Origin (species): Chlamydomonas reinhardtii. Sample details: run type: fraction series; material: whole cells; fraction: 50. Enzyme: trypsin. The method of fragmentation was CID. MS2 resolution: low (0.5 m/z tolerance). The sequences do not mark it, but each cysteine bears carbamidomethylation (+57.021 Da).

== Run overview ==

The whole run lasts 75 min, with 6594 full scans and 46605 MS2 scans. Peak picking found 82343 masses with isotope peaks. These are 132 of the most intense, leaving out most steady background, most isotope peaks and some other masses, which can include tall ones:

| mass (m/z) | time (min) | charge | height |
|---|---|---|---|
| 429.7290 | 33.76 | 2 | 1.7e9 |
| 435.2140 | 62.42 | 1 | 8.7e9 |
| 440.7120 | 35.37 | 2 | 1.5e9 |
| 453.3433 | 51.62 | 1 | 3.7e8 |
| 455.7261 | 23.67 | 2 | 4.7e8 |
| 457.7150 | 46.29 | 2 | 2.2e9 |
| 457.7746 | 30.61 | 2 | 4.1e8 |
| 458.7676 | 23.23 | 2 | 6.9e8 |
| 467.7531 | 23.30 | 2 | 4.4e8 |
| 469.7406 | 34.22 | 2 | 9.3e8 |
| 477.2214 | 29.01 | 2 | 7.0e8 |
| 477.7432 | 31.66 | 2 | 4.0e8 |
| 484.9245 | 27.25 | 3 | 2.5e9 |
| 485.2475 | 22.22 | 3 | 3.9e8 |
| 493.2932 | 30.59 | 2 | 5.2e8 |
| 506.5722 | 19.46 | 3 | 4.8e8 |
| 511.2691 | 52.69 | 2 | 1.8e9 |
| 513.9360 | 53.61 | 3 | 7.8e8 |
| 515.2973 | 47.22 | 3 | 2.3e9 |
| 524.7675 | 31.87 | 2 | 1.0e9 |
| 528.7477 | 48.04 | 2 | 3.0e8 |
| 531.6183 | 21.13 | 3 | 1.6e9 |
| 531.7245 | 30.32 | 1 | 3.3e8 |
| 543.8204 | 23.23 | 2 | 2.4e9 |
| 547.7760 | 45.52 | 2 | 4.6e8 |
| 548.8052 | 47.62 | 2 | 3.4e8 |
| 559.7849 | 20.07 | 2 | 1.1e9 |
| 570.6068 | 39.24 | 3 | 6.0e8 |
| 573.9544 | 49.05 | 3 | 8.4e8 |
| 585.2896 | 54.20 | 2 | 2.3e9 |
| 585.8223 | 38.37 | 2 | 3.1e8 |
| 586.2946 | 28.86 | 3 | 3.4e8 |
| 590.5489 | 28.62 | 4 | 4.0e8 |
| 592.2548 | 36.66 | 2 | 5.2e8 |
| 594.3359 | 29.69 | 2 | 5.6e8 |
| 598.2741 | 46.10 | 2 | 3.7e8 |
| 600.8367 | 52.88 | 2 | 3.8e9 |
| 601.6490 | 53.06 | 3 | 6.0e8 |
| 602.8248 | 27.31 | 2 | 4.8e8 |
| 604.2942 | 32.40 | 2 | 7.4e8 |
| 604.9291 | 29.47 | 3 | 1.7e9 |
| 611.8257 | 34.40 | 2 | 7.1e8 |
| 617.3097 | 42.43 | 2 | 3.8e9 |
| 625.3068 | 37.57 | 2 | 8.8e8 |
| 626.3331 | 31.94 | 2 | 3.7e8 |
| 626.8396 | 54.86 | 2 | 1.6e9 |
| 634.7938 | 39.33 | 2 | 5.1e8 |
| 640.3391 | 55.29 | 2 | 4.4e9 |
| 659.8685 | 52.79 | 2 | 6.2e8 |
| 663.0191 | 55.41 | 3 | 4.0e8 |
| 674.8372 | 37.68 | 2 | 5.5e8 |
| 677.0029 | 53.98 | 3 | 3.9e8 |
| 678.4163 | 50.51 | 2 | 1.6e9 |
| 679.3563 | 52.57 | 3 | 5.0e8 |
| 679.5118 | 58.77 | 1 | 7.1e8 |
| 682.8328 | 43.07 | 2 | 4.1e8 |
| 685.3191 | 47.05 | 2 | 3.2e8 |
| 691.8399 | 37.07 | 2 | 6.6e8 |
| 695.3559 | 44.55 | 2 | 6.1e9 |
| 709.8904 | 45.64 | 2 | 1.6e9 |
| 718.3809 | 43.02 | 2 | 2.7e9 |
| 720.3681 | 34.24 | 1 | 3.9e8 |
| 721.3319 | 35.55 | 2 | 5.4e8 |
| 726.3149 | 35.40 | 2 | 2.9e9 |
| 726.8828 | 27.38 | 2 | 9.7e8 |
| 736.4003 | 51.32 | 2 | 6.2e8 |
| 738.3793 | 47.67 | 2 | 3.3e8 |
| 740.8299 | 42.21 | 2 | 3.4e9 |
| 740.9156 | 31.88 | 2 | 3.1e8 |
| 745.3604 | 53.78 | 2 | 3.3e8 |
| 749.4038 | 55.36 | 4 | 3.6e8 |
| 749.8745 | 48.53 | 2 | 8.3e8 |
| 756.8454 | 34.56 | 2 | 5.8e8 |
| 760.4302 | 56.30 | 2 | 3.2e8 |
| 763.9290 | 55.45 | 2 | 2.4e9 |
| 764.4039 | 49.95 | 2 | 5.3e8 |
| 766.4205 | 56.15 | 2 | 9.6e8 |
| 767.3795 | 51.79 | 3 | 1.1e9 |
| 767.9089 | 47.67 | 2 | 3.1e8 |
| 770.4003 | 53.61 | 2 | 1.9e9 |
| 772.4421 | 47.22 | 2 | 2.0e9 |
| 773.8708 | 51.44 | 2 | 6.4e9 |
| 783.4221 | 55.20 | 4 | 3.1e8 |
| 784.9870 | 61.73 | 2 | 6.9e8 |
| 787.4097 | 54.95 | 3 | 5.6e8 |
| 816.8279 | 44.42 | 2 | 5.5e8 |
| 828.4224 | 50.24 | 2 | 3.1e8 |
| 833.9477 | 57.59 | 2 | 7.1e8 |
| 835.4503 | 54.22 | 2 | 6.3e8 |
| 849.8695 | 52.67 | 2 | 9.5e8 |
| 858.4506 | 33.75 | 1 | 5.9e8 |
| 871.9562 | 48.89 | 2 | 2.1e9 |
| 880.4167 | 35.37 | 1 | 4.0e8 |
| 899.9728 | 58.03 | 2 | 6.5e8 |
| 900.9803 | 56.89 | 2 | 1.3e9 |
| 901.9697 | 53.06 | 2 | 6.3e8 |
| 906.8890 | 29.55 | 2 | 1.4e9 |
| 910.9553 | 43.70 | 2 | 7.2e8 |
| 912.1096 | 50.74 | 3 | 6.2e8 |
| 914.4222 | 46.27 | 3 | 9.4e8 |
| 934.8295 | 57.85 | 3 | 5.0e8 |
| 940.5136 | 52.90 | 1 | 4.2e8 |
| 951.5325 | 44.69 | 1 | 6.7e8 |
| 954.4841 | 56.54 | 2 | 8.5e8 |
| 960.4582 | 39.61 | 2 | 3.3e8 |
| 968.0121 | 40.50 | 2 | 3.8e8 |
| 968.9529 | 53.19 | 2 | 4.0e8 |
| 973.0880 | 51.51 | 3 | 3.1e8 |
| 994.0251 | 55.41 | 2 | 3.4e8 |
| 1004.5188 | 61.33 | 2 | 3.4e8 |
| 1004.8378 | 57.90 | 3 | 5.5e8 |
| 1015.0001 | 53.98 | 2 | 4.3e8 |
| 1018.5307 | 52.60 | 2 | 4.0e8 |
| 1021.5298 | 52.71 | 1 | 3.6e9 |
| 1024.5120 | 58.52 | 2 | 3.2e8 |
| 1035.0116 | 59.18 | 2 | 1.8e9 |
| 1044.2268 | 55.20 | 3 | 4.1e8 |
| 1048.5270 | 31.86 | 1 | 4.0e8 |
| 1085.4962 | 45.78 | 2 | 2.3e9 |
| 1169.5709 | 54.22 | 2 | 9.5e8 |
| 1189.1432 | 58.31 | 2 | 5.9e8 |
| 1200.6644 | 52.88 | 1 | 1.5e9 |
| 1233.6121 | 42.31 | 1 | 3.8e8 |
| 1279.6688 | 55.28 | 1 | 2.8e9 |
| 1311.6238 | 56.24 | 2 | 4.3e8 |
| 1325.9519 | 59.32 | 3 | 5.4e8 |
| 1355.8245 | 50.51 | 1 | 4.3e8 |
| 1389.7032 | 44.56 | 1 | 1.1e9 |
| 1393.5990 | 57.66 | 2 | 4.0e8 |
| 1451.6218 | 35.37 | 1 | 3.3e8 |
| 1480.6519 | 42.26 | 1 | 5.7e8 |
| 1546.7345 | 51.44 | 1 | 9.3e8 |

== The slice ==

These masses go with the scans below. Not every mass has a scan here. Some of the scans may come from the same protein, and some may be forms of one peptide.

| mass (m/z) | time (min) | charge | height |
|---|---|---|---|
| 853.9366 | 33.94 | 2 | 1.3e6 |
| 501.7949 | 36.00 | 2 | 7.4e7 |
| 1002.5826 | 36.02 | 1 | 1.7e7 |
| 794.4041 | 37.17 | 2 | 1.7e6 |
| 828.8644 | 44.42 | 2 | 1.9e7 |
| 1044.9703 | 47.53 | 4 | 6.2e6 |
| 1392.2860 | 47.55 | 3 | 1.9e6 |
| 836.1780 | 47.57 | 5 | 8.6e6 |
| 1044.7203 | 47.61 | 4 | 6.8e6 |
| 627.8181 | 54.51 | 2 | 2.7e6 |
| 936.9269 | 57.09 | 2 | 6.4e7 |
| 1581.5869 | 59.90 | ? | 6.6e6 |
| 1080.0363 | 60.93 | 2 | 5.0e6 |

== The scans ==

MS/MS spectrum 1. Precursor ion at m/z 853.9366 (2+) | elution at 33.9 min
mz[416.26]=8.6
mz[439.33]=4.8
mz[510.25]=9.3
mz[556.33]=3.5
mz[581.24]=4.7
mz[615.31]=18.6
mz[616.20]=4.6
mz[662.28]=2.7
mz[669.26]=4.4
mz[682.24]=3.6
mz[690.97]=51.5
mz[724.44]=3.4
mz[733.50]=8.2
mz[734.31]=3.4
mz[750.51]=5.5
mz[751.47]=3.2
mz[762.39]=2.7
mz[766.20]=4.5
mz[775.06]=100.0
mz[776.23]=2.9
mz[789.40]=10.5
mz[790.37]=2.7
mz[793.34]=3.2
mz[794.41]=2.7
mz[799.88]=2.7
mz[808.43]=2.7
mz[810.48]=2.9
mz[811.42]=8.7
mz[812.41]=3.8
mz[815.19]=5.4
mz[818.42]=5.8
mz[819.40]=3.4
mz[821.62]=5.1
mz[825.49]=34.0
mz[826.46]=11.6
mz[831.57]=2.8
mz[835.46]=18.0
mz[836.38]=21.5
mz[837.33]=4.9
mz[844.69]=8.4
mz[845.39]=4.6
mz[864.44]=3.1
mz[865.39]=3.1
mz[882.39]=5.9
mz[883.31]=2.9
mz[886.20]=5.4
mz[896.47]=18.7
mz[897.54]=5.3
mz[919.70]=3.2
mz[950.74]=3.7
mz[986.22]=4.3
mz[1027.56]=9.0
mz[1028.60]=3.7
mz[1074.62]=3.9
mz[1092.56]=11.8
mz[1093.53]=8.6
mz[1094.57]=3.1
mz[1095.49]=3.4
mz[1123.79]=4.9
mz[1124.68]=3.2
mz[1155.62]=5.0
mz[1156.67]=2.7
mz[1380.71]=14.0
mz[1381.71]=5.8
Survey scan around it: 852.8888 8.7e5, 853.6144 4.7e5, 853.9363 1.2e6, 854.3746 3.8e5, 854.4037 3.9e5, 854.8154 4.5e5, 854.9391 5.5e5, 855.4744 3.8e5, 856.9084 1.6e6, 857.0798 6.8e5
Candidates:
* ASPAPQQMAPLPTNAGR, 0.99
From: Aurora kinase (CHLRE_12g529550v5, Q9LLJ1)
Fragment ions:
y(6): 615.31
y(6) 13C: 616.20
b(7)-H2O: 662.28
y(13)^2+: 690.97
y(15)^2+: 775.06
b(8)-H2O: 793.34
y(8)-NH3: 808.43
b(8): 811.42
b(8) 13C: 812.41
y(16)^2+: 818.42
y(8): 825.49
y(8) 13C: 826.46
parent-H2O^2+: 844.69
b(9)-H2O: 864.44
b(9): 882.39
b(9) 13C: 883.31
y(9): 896.47
y(9) 13C: 897.54
y(10): 1027.56
y(10) 13C: 1028.60
b(11)-H2O: 1074.62
b(11): 1092.56
b(11) 13C: 1093.53
y(11): 1155.62
y(11) 13C: 1156.67
y(13): 1380.71
y(13) 13C: 1381.71

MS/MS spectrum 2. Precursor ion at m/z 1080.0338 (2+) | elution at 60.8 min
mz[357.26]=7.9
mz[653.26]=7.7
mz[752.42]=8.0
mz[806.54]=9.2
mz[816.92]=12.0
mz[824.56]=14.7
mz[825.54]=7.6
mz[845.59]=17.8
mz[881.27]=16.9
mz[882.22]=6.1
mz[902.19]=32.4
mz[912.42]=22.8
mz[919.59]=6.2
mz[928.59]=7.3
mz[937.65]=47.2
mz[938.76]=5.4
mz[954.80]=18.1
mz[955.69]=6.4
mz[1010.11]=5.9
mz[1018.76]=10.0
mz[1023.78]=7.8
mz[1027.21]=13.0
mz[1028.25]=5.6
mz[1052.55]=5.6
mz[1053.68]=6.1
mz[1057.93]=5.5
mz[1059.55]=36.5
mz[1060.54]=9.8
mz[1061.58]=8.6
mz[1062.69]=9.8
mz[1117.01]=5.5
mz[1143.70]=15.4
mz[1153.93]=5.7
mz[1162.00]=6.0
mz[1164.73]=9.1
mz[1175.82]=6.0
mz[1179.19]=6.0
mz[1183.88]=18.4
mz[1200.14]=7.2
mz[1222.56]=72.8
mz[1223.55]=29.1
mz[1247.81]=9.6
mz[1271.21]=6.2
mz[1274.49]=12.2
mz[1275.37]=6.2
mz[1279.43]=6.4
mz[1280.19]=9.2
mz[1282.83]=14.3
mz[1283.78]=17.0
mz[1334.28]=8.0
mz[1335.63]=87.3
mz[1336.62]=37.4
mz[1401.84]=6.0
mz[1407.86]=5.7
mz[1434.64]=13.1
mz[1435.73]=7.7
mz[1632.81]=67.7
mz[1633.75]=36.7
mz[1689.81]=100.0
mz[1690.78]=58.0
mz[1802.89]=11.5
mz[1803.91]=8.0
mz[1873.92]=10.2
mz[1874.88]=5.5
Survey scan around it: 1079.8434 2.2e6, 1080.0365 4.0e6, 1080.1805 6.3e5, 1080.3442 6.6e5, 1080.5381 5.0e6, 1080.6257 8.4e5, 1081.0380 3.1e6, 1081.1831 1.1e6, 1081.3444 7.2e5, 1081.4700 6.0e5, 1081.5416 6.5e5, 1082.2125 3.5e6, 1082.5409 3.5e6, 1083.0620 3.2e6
Candidates:
* WVAIGPTVIYFCVEDSFR, 0.99
From: Peptidase C1A papain C-terminal domain-containing protein (CHLRE_01g010832v5, A0A2K3E5G0)
Fragment ions:
b(3): 357.26
y(5): 653.26
y(6): 752.42
b(8)-H2O: 806.54
y(13)^2+: 816.92
b(8): 824.56
b(8) 13C: 825.54
y(14)^2+: 845.59
y(15)^2+: 902.19
y(7): 912.42
b(9)-H2O: 919.59
y(16)-H2O^2+: 928.59
b(9) or y(16)^2+: 937.65
y(8): 1059.55
y(8) 13C: 1060.54
y(9): 1222.56
y(9) 13C: 1223.55
b(11): 1247.81
y(10): 1335.63
y(10) 13C: 1336.62
b(12): 1407.86
y(11): 1434.64
y(11) 13C: 1435.73
y(13): 1632.81
y(13) 13C: 1633.75
y(14): 1689.81
y(14) 13C: 1690.78
y(15): 1802.89
y(15) 13C: 1803.91
y(16): 1873.92
y(16) 13C: 1874.88

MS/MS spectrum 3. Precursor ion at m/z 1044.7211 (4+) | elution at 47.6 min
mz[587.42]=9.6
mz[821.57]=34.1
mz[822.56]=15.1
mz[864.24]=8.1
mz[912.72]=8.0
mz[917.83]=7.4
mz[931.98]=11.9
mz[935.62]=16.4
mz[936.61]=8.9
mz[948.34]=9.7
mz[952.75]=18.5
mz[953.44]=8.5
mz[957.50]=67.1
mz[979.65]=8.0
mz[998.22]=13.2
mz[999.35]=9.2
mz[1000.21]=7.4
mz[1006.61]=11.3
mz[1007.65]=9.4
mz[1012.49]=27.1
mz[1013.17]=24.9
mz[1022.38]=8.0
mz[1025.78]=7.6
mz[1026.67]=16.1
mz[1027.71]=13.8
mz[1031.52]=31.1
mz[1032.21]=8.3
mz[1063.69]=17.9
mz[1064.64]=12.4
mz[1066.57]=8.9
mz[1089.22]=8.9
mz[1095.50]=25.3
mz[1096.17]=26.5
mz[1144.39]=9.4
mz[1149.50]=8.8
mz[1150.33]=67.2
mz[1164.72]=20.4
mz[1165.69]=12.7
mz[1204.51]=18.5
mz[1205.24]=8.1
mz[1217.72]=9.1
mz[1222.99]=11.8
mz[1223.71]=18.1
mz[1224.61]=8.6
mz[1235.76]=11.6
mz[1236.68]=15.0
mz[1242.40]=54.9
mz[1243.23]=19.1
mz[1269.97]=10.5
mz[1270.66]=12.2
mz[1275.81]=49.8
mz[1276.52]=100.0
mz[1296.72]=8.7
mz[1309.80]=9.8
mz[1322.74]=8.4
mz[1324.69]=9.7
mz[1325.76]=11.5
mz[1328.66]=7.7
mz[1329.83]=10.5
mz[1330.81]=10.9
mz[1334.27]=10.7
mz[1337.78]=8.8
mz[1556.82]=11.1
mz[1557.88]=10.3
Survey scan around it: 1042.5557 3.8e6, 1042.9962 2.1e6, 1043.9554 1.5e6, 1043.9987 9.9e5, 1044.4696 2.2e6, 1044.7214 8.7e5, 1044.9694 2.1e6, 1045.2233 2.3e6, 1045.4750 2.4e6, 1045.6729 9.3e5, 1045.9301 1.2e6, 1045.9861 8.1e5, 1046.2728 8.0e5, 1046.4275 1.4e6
Candidates:
* WYTGGYYSSNTCGTCHNHAMVAVGYTATGANPHWLIR via the M+2 peak, 0.95
From: Peptidase C1A papain C-terminal domain-containing protein (CHLRE_01g010832v5, A0A2K3E5G0)
Fragment ions:
y(4): 587.42
y(6): 821.57
y(6) 13C: 822.56
y(16)^2+: 864.24
y(7)-H2O: 917.83
y(7): 935.62
y(7) 13C: 936.61
b(16)^2+: 948.34
y(8): 1006.61
y(9): 1063.69
y(9) 13C: 1064.64
y(29)^3+: 1066.57
y(30)^3+: 1095.50
y(10): 1164.72
y(10) 13C: 1165.69
y(11)-H2O: 1217.72
y(11): 1235.76
y(35)^3+: 1275.81
b(23)^2+: 1309.80
b(36)^3+: 1334.27
y(14): 1556.82
y(14) 13C: 1557.88

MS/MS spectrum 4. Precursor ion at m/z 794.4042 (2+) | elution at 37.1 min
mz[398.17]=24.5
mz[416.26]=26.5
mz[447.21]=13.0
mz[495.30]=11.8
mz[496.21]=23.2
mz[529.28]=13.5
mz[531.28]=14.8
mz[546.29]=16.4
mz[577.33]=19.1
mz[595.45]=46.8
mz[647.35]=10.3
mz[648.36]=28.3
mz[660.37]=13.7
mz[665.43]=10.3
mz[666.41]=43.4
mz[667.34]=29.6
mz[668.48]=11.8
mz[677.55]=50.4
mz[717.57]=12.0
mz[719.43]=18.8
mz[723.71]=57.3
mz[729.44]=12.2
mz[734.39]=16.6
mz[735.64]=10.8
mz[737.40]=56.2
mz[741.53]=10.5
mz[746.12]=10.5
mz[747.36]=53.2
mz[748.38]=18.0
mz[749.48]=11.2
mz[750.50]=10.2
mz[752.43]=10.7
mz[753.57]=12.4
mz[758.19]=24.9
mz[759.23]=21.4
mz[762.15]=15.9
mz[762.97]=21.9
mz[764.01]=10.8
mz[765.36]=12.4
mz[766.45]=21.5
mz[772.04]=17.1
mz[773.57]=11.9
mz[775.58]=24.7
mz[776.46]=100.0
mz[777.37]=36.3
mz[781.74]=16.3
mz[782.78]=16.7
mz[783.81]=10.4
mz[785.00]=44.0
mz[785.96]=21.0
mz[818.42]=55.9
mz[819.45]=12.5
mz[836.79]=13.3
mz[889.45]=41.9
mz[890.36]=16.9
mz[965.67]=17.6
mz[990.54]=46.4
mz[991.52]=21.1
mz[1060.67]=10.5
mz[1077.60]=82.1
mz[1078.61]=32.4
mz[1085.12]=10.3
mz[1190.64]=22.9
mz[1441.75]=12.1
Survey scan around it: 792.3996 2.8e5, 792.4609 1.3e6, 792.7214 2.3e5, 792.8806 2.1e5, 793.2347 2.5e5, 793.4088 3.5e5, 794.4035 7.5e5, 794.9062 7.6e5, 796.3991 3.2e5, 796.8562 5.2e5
Candidates:
* SFYLSTAASEDRLK, 0.99
From: Peptidase C1A papain C-terminal domain-containing protein (CHLRE_01g010832v5, A0A2K3E5G0)
Fragment ions:
b(3): 398.17
y(3): 416.26
y(4): 531.28
y(5): 660.37
y(12)^2+: 677.55
y(6): 747.36
y(6) 13C: 748.38
b(7)-H2O: 752.43
parent-H2O^2+: 785.00
y(7): 818.42
y(7) 13C: 819.45
y(8): 889.45
y(8) 13C: 890.36
y(9): 990.54
y(9) 13C: 991.52
y(10): 1077.60
y(10) 13C: 1078.61
y(11): 1190.64
b(13): 1441.75

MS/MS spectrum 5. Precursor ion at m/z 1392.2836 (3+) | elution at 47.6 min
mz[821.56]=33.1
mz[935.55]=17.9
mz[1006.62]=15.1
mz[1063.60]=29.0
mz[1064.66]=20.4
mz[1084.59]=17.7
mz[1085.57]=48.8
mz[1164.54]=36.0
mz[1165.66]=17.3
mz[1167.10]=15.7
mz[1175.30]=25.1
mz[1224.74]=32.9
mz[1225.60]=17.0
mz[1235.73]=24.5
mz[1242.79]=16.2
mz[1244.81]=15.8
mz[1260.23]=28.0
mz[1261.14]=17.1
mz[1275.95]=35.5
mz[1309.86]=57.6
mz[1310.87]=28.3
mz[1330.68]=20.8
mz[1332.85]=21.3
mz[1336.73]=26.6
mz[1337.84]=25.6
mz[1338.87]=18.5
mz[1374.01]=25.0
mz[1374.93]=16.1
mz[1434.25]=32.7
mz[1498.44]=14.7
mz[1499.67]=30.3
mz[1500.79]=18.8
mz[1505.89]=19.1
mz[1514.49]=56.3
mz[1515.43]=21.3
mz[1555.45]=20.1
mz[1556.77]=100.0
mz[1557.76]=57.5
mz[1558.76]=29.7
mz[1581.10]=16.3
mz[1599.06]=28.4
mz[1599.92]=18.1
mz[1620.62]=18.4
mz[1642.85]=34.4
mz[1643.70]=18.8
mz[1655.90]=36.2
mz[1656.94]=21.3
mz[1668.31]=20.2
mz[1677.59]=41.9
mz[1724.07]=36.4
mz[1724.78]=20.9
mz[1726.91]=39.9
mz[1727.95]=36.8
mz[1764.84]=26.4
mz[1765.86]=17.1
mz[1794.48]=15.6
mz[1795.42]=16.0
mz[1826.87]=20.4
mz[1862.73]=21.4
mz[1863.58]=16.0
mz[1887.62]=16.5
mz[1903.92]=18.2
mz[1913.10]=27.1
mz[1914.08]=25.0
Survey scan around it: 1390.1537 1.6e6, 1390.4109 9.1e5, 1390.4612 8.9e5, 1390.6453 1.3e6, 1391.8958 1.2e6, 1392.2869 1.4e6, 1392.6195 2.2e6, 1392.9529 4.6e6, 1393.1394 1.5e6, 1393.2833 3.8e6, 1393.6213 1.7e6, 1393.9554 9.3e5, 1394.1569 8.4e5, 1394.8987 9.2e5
Candidates:
* WYTGGYYSSN(+0.98)TCGTCHNHAMVAVGYTATGANPHWLIR, 0.60
* WYTGGYYSSNTCGTCHN(+0.98)HAMVAVGYTATGANPHWLIR, 0.25
The site of the modification is ambiguous.
From: Peptidase C1A papain C-terminal domain-containing protein (CHLRE_01g010832v5, A0A2K3E5G0)
Fragment ions, assuming the first:
y(6): 821.56
y(7): 935.55
y(8): 1006.62
y(9): 1063.60
y(9) 13C: 1064.66
y(10): 1164.54
y(10) 13C: 1165.66
b(21)^2+: 1224.74
y(11): 1235.73
y(35)^3+: 1275.95
b(23)^2+: 1309.86
y(12): 1336.73
y(12) 13C: 1337.84
y(27)^2+ or b(13): 1498.44
y(13): 1499.67
y(13) 13C: 1500.79
y(14): 1556.77
y(14) 13C: 1557.76
b(30)^2+: 1620.62
y(30)^2+: 1642.85
y(15): 1655.90
y(15) 13C: 1656.94
b(31)^2+: 1677.59
y(31)^2+: 1724.07
y(16): 1726.91
y(16) 13C: 1727.95
y(34)^2+: 1862.73

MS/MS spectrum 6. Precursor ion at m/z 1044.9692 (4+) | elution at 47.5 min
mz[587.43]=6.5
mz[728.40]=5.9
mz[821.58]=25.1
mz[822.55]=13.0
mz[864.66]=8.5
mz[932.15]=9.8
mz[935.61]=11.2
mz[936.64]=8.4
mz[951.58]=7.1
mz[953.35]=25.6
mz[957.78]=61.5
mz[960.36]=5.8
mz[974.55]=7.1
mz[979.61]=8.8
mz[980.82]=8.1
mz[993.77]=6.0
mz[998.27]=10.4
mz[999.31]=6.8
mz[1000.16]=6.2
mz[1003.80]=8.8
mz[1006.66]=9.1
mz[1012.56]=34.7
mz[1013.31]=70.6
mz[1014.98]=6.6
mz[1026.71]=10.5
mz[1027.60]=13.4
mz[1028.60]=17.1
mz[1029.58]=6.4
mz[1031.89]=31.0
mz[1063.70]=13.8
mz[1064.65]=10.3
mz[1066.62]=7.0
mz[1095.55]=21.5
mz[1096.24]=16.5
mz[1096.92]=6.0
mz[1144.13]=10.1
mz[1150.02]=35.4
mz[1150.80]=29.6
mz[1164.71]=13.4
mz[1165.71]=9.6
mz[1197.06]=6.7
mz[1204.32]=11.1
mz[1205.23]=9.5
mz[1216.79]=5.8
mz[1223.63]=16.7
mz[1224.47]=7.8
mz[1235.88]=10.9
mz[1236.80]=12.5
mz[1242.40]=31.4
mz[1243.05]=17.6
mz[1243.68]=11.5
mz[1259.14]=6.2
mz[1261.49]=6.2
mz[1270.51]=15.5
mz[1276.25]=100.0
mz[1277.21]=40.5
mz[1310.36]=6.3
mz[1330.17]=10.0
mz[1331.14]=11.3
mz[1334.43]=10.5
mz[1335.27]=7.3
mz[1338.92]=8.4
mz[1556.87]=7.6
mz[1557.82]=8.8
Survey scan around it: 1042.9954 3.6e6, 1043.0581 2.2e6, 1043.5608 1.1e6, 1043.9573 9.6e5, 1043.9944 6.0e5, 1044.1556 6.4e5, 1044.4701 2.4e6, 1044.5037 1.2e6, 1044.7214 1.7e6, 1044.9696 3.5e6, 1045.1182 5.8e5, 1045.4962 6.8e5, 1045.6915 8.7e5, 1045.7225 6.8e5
Candidates:
* WYTGGYYSSNTCGTCHNHAMVAVGYTATGANPHWLIR via the M+3 peak, 0.55
* WYTGGYYSSNTCGTCHNHAMVAVGYTATGAN(+0.98)PHWLIR via the M+2 peak, 0.25
* WYTGGYYSSN(+0.98)TCGTCHNHAMVAVGYTATGANPHWLIR via the M+2 peak, 0.05
* WYTGGYYSSNTCGTCHN(+0.98)HAMVAVGYTATGANPHWLIR via the M+2 peak, 0.05
Deamidation and a 13C precursor both add about 1 Da.
From: Peptidase C1A papain C-terminal domain-containing protein (CHLRE_01g010832v5, A0A2K3E5G0)
Fragment ions, assuming the first:
y(4): 587.43
b(6): 728.40
y(6): 821.58
y(6) 13C: 822.55
y(7): 935.61
y(7) 13C: 936.64
b(8)-H2O: 960.36
y(8): 1006.66
y(19)^2+: 1014.98
y(9): 1063.70
y(9) 13C: 1064.65
y(30)^3+: 1095.55
y(31)^3+: 1150.02
y(10): 1164.71
y(10) 13C: 1165.71
y(32)^3+: 1204.32
y(11): 1235.88
y(14): 1556.87
y(14) 13C: 1557.82

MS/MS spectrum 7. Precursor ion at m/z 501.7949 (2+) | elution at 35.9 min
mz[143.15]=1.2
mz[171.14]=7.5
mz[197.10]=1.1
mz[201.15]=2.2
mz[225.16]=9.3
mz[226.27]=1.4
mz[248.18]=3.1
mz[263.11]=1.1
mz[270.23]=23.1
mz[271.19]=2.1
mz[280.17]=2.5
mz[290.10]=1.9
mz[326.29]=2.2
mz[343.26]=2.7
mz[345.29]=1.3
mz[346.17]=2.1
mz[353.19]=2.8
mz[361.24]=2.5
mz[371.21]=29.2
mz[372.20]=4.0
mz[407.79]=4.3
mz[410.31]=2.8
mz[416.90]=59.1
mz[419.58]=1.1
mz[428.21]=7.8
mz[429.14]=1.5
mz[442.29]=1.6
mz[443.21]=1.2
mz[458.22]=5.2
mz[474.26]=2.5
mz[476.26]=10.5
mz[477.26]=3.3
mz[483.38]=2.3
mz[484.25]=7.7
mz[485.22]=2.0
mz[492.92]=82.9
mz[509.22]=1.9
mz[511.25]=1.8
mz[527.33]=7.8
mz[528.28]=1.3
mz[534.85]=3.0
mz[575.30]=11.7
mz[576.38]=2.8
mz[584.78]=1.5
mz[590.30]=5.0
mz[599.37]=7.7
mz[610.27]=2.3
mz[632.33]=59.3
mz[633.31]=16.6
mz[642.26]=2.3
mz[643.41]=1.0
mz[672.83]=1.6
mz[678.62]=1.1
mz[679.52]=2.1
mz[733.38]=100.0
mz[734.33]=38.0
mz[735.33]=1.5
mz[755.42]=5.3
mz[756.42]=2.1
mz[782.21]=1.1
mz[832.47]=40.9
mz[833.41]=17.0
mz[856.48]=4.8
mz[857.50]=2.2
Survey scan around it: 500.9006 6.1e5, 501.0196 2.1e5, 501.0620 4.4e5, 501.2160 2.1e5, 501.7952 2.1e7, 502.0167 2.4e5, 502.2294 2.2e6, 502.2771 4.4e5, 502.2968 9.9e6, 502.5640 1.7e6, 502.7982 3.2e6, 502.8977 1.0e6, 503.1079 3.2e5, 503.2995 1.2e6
Candidates:
* GLVTGVDITK, 0.99
From: Peptidase C1A papain C-terminal domain-containing protein (CHLRE_01g010832v5, A0A2K3E5G0)
Fragment ions:
b(2): 171.14
y(2): 248.18
b(3): 270.23
b(4)-H2O: 353.19
y(3): 361.24
b(4): 371.21
b(4) 13C: 372.20
b(5)-H2O: 410.31
y(8)^2+: 416.90
b(5): 428.21
b(5) 13C: 429.14
y(4)-H2O: 458.22
y(4): 476.26
y(4) 13C: 477.26
parent-H2O^2+: 492.92
b(6): 527.33
b(6) 13C: 528.28
y(5): 575.30
y(5) 13C: 576.38
y(6): 632.33
y(6) 13C: 633.31
b(7): 642.26
b(7) 13C: 643.41
y(7): 733.38
y(7) 13C: 734.33
b(8): 755.42
b(8) 13C: 756.42
y(8): 832.47
y(8) 13C: 833.41
b(9): 856.48
b(9) 13C: 857.50

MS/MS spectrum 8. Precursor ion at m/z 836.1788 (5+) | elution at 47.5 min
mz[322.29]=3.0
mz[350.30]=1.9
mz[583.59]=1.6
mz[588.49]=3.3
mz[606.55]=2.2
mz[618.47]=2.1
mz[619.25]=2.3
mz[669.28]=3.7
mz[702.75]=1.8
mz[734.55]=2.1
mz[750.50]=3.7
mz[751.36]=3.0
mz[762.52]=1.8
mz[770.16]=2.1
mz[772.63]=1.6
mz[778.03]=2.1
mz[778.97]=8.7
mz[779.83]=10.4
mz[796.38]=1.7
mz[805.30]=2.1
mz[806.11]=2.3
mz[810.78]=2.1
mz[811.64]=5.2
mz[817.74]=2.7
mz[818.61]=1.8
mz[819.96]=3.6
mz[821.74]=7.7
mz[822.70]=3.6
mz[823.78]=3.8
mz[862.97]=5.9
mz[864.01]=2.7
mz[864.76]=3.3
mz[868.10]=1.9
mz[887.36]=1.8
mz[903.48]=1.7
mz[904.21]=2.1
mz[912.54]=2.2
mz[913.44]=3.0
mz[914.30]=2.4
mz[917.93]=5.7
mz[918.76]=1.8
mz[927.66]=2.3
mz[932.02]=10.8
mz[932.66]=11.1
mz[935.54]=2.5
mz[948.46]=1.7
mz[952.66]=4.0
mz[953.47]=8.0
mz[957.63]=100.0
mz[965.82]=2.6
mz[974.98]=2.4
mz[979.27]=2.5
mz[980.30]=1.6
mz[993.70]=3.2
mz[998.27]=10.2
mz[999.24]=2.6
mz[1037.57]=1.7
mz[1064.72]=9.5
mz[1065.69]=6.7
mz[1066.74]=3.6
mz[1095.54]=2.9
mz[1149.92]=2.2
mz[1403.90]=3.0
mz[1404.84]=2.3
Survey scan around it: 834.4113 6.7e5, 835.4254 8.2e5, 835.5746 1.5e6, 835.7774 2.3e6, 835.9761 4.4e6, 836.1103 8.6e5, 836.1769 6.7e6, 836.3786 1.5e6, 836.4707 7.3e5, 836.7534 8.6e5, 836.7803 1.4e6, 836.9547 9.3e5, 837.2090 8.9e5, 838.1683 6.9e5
Candidates:
* WYTGGYYSSNTCGTCHNHAMVAVGYTATGANPHWLIR via the M+3 peak, 0.95
From: Peptidase C1A papain C-terminal domain-containing protein (CHLRE_01g010832v5, A0A2K3E5G0)
Fragment ions:
a(2): 322.29
y(11)^2+: 618.47
y(13)^2+: 750.50
y(14)^2+: 778.97
y(17)^2+: 913.44
y(7): 935.54
y(18)^2+: 979.27
b(27)-H2O^3+: 998.27
b(18)-H2O^2+: 1064.72

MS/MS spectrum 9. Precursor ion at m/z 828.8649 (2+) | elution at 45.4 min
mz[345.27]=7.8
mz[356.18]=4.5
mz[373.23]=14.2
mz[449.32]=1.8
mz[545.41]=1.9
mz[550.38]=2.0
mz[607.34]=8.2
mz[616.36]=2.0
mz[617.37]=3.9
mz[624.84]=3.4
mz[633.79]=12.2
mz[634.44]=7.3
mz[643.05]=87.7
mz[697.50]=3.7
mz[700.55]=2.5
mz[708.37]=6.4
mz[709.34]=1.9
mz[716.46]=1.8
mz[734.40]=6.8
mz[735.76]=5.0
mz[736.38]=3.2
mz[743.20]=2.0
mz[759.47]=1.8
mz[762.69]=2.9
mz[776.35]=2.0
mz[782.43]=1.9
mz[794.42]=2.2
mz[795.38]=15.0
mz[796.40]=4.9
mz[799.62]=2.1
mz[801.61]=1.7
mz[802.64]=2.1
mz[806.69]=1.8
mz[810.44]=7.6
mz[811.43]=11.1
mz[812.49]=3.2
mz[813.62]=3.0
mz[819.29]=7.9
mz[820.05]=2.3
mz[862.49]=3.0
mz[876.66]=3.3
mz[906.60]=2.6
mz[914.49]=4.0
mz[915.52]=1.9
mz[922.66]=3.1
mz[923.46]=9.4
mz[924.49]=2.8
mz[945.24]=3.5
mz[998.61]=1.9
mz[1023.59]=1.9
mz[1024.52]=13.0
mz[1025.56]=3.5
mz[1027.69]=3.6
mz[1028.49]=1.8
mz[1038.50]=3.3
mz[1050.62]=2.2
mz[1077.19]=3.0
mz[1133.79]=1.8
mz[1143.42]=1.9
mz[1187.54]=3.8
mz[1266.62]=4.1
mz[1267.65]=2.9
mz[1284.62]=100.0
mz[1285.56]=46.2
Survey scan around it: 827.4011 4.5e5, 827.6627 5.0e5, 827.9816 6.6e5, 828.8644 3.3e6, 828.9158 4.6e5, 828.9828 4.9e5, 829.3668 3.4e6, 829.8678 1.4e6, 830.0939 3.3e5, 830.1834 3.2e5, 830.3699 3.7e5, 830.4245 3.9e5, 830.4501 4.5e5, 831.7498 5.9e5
Candidates:
* WWPYTQSTGTCNR, 0.99
From: Peptidase C1A papain C-terminal domain-containing protein (CHLRE_01g010832v5, A0A2K3E5G0)
Fragment ions:
a(2): 345.27
b(2): 373.23
y(4): 550.38
y(5): 607.34
y(11)-H2O^2+: 633.79
y(11)^2+: 643.05
y(6): 708.37
y(6) 13C: 709.34
b(5): 734.40
y(7): 795.38
y(7) 13C: 796.40
b(6): 862.49
y(8): 923.46
y(8) 13C: 924.49
y(9): 1024.52
y(9) 13C: 1025.56
b(8): 1050.62
y(10): 1187.54
y(11)-H2O: 1266.62
y(11): 1284.62
y(11) 13C: 1285.56

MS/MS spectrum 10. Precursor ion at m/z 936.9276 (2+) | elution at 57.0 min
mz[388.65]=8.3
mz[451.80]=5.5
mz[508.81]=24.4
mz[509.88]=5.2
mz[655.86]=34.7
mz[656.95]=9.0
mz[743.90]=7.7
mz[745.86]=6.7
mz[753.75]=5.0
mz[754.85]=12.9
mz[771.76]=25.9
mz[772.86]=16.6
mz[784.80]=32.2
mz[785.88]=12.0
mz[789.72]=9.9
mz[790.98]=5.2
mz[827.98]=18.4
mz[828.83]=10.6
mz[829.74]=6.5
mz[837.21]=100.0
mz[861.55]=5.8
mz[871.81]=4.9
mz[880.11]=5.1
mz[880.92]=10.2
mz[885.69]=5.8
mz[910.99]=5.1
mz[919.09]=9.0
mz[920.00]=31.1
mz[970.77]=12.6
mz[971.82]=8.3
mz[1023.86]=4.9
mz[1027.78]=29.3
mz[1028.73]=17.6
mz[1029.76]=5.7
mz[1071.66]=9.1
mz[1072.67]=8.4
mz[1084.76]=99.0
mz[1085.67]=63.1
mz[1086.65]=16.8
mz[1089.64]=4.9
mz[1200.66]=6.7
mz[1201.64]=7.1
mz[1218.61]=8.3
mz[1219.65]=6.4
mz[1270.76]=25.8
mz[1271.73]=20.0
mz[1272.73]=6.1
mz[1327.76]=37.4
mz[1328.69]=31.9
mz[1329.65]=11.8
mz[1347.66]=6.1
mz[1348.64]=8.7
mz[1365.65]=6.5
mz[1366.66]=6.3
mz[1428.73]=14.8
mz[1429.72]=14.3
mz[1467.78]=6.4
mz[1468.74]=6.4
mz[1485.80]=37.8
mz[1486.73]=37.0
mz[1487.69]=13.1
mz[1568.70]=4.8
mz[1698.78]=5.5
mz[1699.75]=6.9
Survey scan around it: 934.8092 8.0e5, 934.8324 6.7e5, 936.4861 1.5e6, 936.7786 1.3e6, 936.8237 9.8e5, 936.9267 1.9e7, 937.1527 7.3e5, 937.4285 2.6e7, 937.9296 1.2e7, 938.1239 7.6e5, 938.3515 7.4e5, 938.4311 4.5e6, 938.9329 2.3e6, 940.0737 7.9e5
Candidates:
* NSWGTGWGGWEFGYIR, 0.99
From: Peptidase C1A papain C-terminal domain-containing protein (CHLRE_01g010832v5, A0A2K3E5G0)
Fragment ions:
b(3): 388.65
y(6): 784.80
y(6) 13C: 785.88
b(7): 789.72
y(15)^2+: 880.11
b(9)-H2O: 885.69
y(7): 970.77
y(7) 13C: 971.82
y(8): 1027.78
y(8) 13C: 1028.73
b(10)-H2O: 1071.66
y(9): 1084.76
y(9) 13C: 1085.67
b(10): 1089.64
b(11)-H2O: 1200.66
b(11)-NH3: 1201.64
b(11): 1218.61
b(11) 13C: 1219.65
y(10): 1270.76
y(10) 13C: 1271.73
y(11): 1327.76
y(11) 13C: 1328.69
b(12)-H2O: 1347.66
b(12)-NH3: 1348.64
b(12): 1365.65
b(12) 13C: 1366.66
y(12): 1428.73
y(12) 13C: 1429.72
y(13)-H2O: 1467.78
y(13)-NH3: 1468.74
y(13): 1485.80
y(13) 13C: 1486.73
b(14)-NH3: 1568.70
b(15): 1698.78
b(15) 13C: 1699.75

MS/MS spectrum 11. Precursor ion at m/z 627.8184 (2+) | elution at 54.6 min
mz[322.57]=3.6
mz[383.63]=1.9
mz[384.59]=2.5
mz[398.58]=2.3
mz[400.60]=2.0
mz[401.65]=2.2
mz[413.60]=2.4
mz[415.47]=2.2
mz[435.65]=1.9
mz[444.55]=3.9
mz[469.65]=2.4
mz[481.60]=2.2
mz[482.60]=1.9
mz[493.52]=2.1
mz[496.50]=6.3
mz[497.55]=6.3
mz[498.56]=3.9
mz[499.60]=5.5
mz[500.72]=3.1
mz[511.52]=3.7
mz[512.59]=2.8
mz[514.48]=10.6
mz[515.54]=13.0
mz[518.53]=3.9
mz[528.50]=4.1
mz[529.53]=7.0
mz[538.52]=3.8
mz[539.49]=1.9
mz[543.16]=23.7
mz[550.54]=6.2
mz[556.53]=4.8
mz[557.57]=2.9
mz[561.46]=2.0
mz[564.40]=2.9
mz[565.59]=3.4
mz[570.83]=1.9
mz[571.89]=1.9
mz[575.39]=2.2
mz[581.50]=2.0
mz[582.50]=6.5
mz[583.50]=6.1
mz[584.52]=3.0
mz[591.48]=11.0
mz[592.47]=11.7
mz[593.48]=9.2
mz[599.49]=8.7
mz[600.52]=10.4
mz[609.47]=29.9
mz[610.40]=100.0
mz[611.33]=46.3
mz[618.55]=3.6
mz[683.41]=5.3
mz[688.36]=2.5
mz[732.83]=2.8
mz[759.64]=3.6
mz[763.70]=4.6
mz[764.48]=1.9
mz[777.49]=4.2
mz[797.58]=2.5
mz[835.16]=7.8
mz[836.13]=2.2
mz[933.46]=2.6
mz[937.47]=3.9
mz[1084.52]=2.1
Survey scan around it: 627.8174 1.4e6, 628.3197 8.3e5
Candidates:
* GIFCNIDIFR, 0.90
From: Peptidase C1A papain C-terminal domain-containing protein (CHLRE_01g010832v5, A0A2K3E5G0)
Fragment ions:
y(8)^2+: 543.16
y(4): 550.54
b(5)-NH3: 575.39
b(5): 592.47
y(9)^2+: 599.49
y(6)-H2O: 759.64
y(6): 777.49
y(7): 937.47

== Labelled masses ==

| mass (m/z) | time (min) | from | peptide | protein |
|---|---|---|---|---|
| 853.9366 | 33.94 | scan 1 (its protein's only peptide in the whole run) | ASPAPQQMAPLPTNAGR | Aurora kinase (Q9LLJ1) (rests on one peptide) |
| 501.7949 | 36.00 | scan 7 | GLVTGVDITK | Peptidase C1A papain C-terminal domain-containing protein (A0A2K3E5G0) |
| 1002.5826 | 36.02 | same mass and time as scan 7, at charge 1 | GLVTGVDITK | Peptidase C1A papain C-terminal domain-containing protein (A0A2K3E5G0) |
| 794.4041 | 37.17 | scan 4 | SFYLSTAASEDRLK | Peptidase C1A papain C-terminal domain-containing protein (A0A2K3E5G0) |
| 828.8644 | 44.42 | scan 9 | WWPYTQSTGTCNR | Peptidase C1A papain C-terminal domain-containing protein (A0A2K3E5G0) |
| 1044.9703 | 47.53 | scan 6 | WYTGGYYSSNTCGTCHNHAMVAVGYTATGANPHWLIR via the M+3 peak (uncertain) | Peptidase C1A papain C-terminal domain-containing protein (A0A2K3E5G0) |
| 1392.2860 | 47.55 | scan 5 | WYTGGYYSSN(+0.98)TCGTCHNHAMVAVGYTATGANPHWLIR (site uncertain) | Peptidase C1A papain C-terminal domain-containing protein (A0A2K3E5G0) |
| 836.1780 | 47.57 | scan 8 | WYTGGYYSSNTCGTCHNHAMVAVGYTATGANPHWLIR via the M+3 peak | Peptidase C1A papain C-terminal domain-containing protein (A0A2K3E5G0) |
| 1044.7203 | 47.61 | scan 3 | WYTGGYYSSNTCGTCHNHAMVAVGYTATGANPHWLIR via the M+2 peak | Peptidase C1A papain C-terminal domain-containing protein (A0A2K3E5G0) |
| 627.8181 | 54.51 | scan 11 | GIFCNIDIFR | Peptidase C1A papain C-terminal domain-containing protein (A0A2K3E5G0) |
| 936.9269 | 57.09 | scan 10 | NSWGTGWGGWEFGYIR | Peptidase C1A papain C-terminal domain-containing protein (A0A2K3E5G0) |
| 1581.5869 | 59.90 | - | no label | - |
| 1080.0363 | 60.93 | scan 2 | WVAIGPTVIYFCVEDSFR | Peptidase C1A papain C-terminal domain-containing protein (A0A2K3E5G0) |

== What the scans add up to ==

- Scans 2, 3, 4, 5, 6, 7, 8, 9, 10 and 11: 7 peptides of Peptidase C1A papain C-terminal domain-containing protein (CHLRE_01g010832v5, A0A2K3E5G0). These scans cover residues 324-336, 350-363, 365-435, 480-489 and 514-523 of its 620 residues.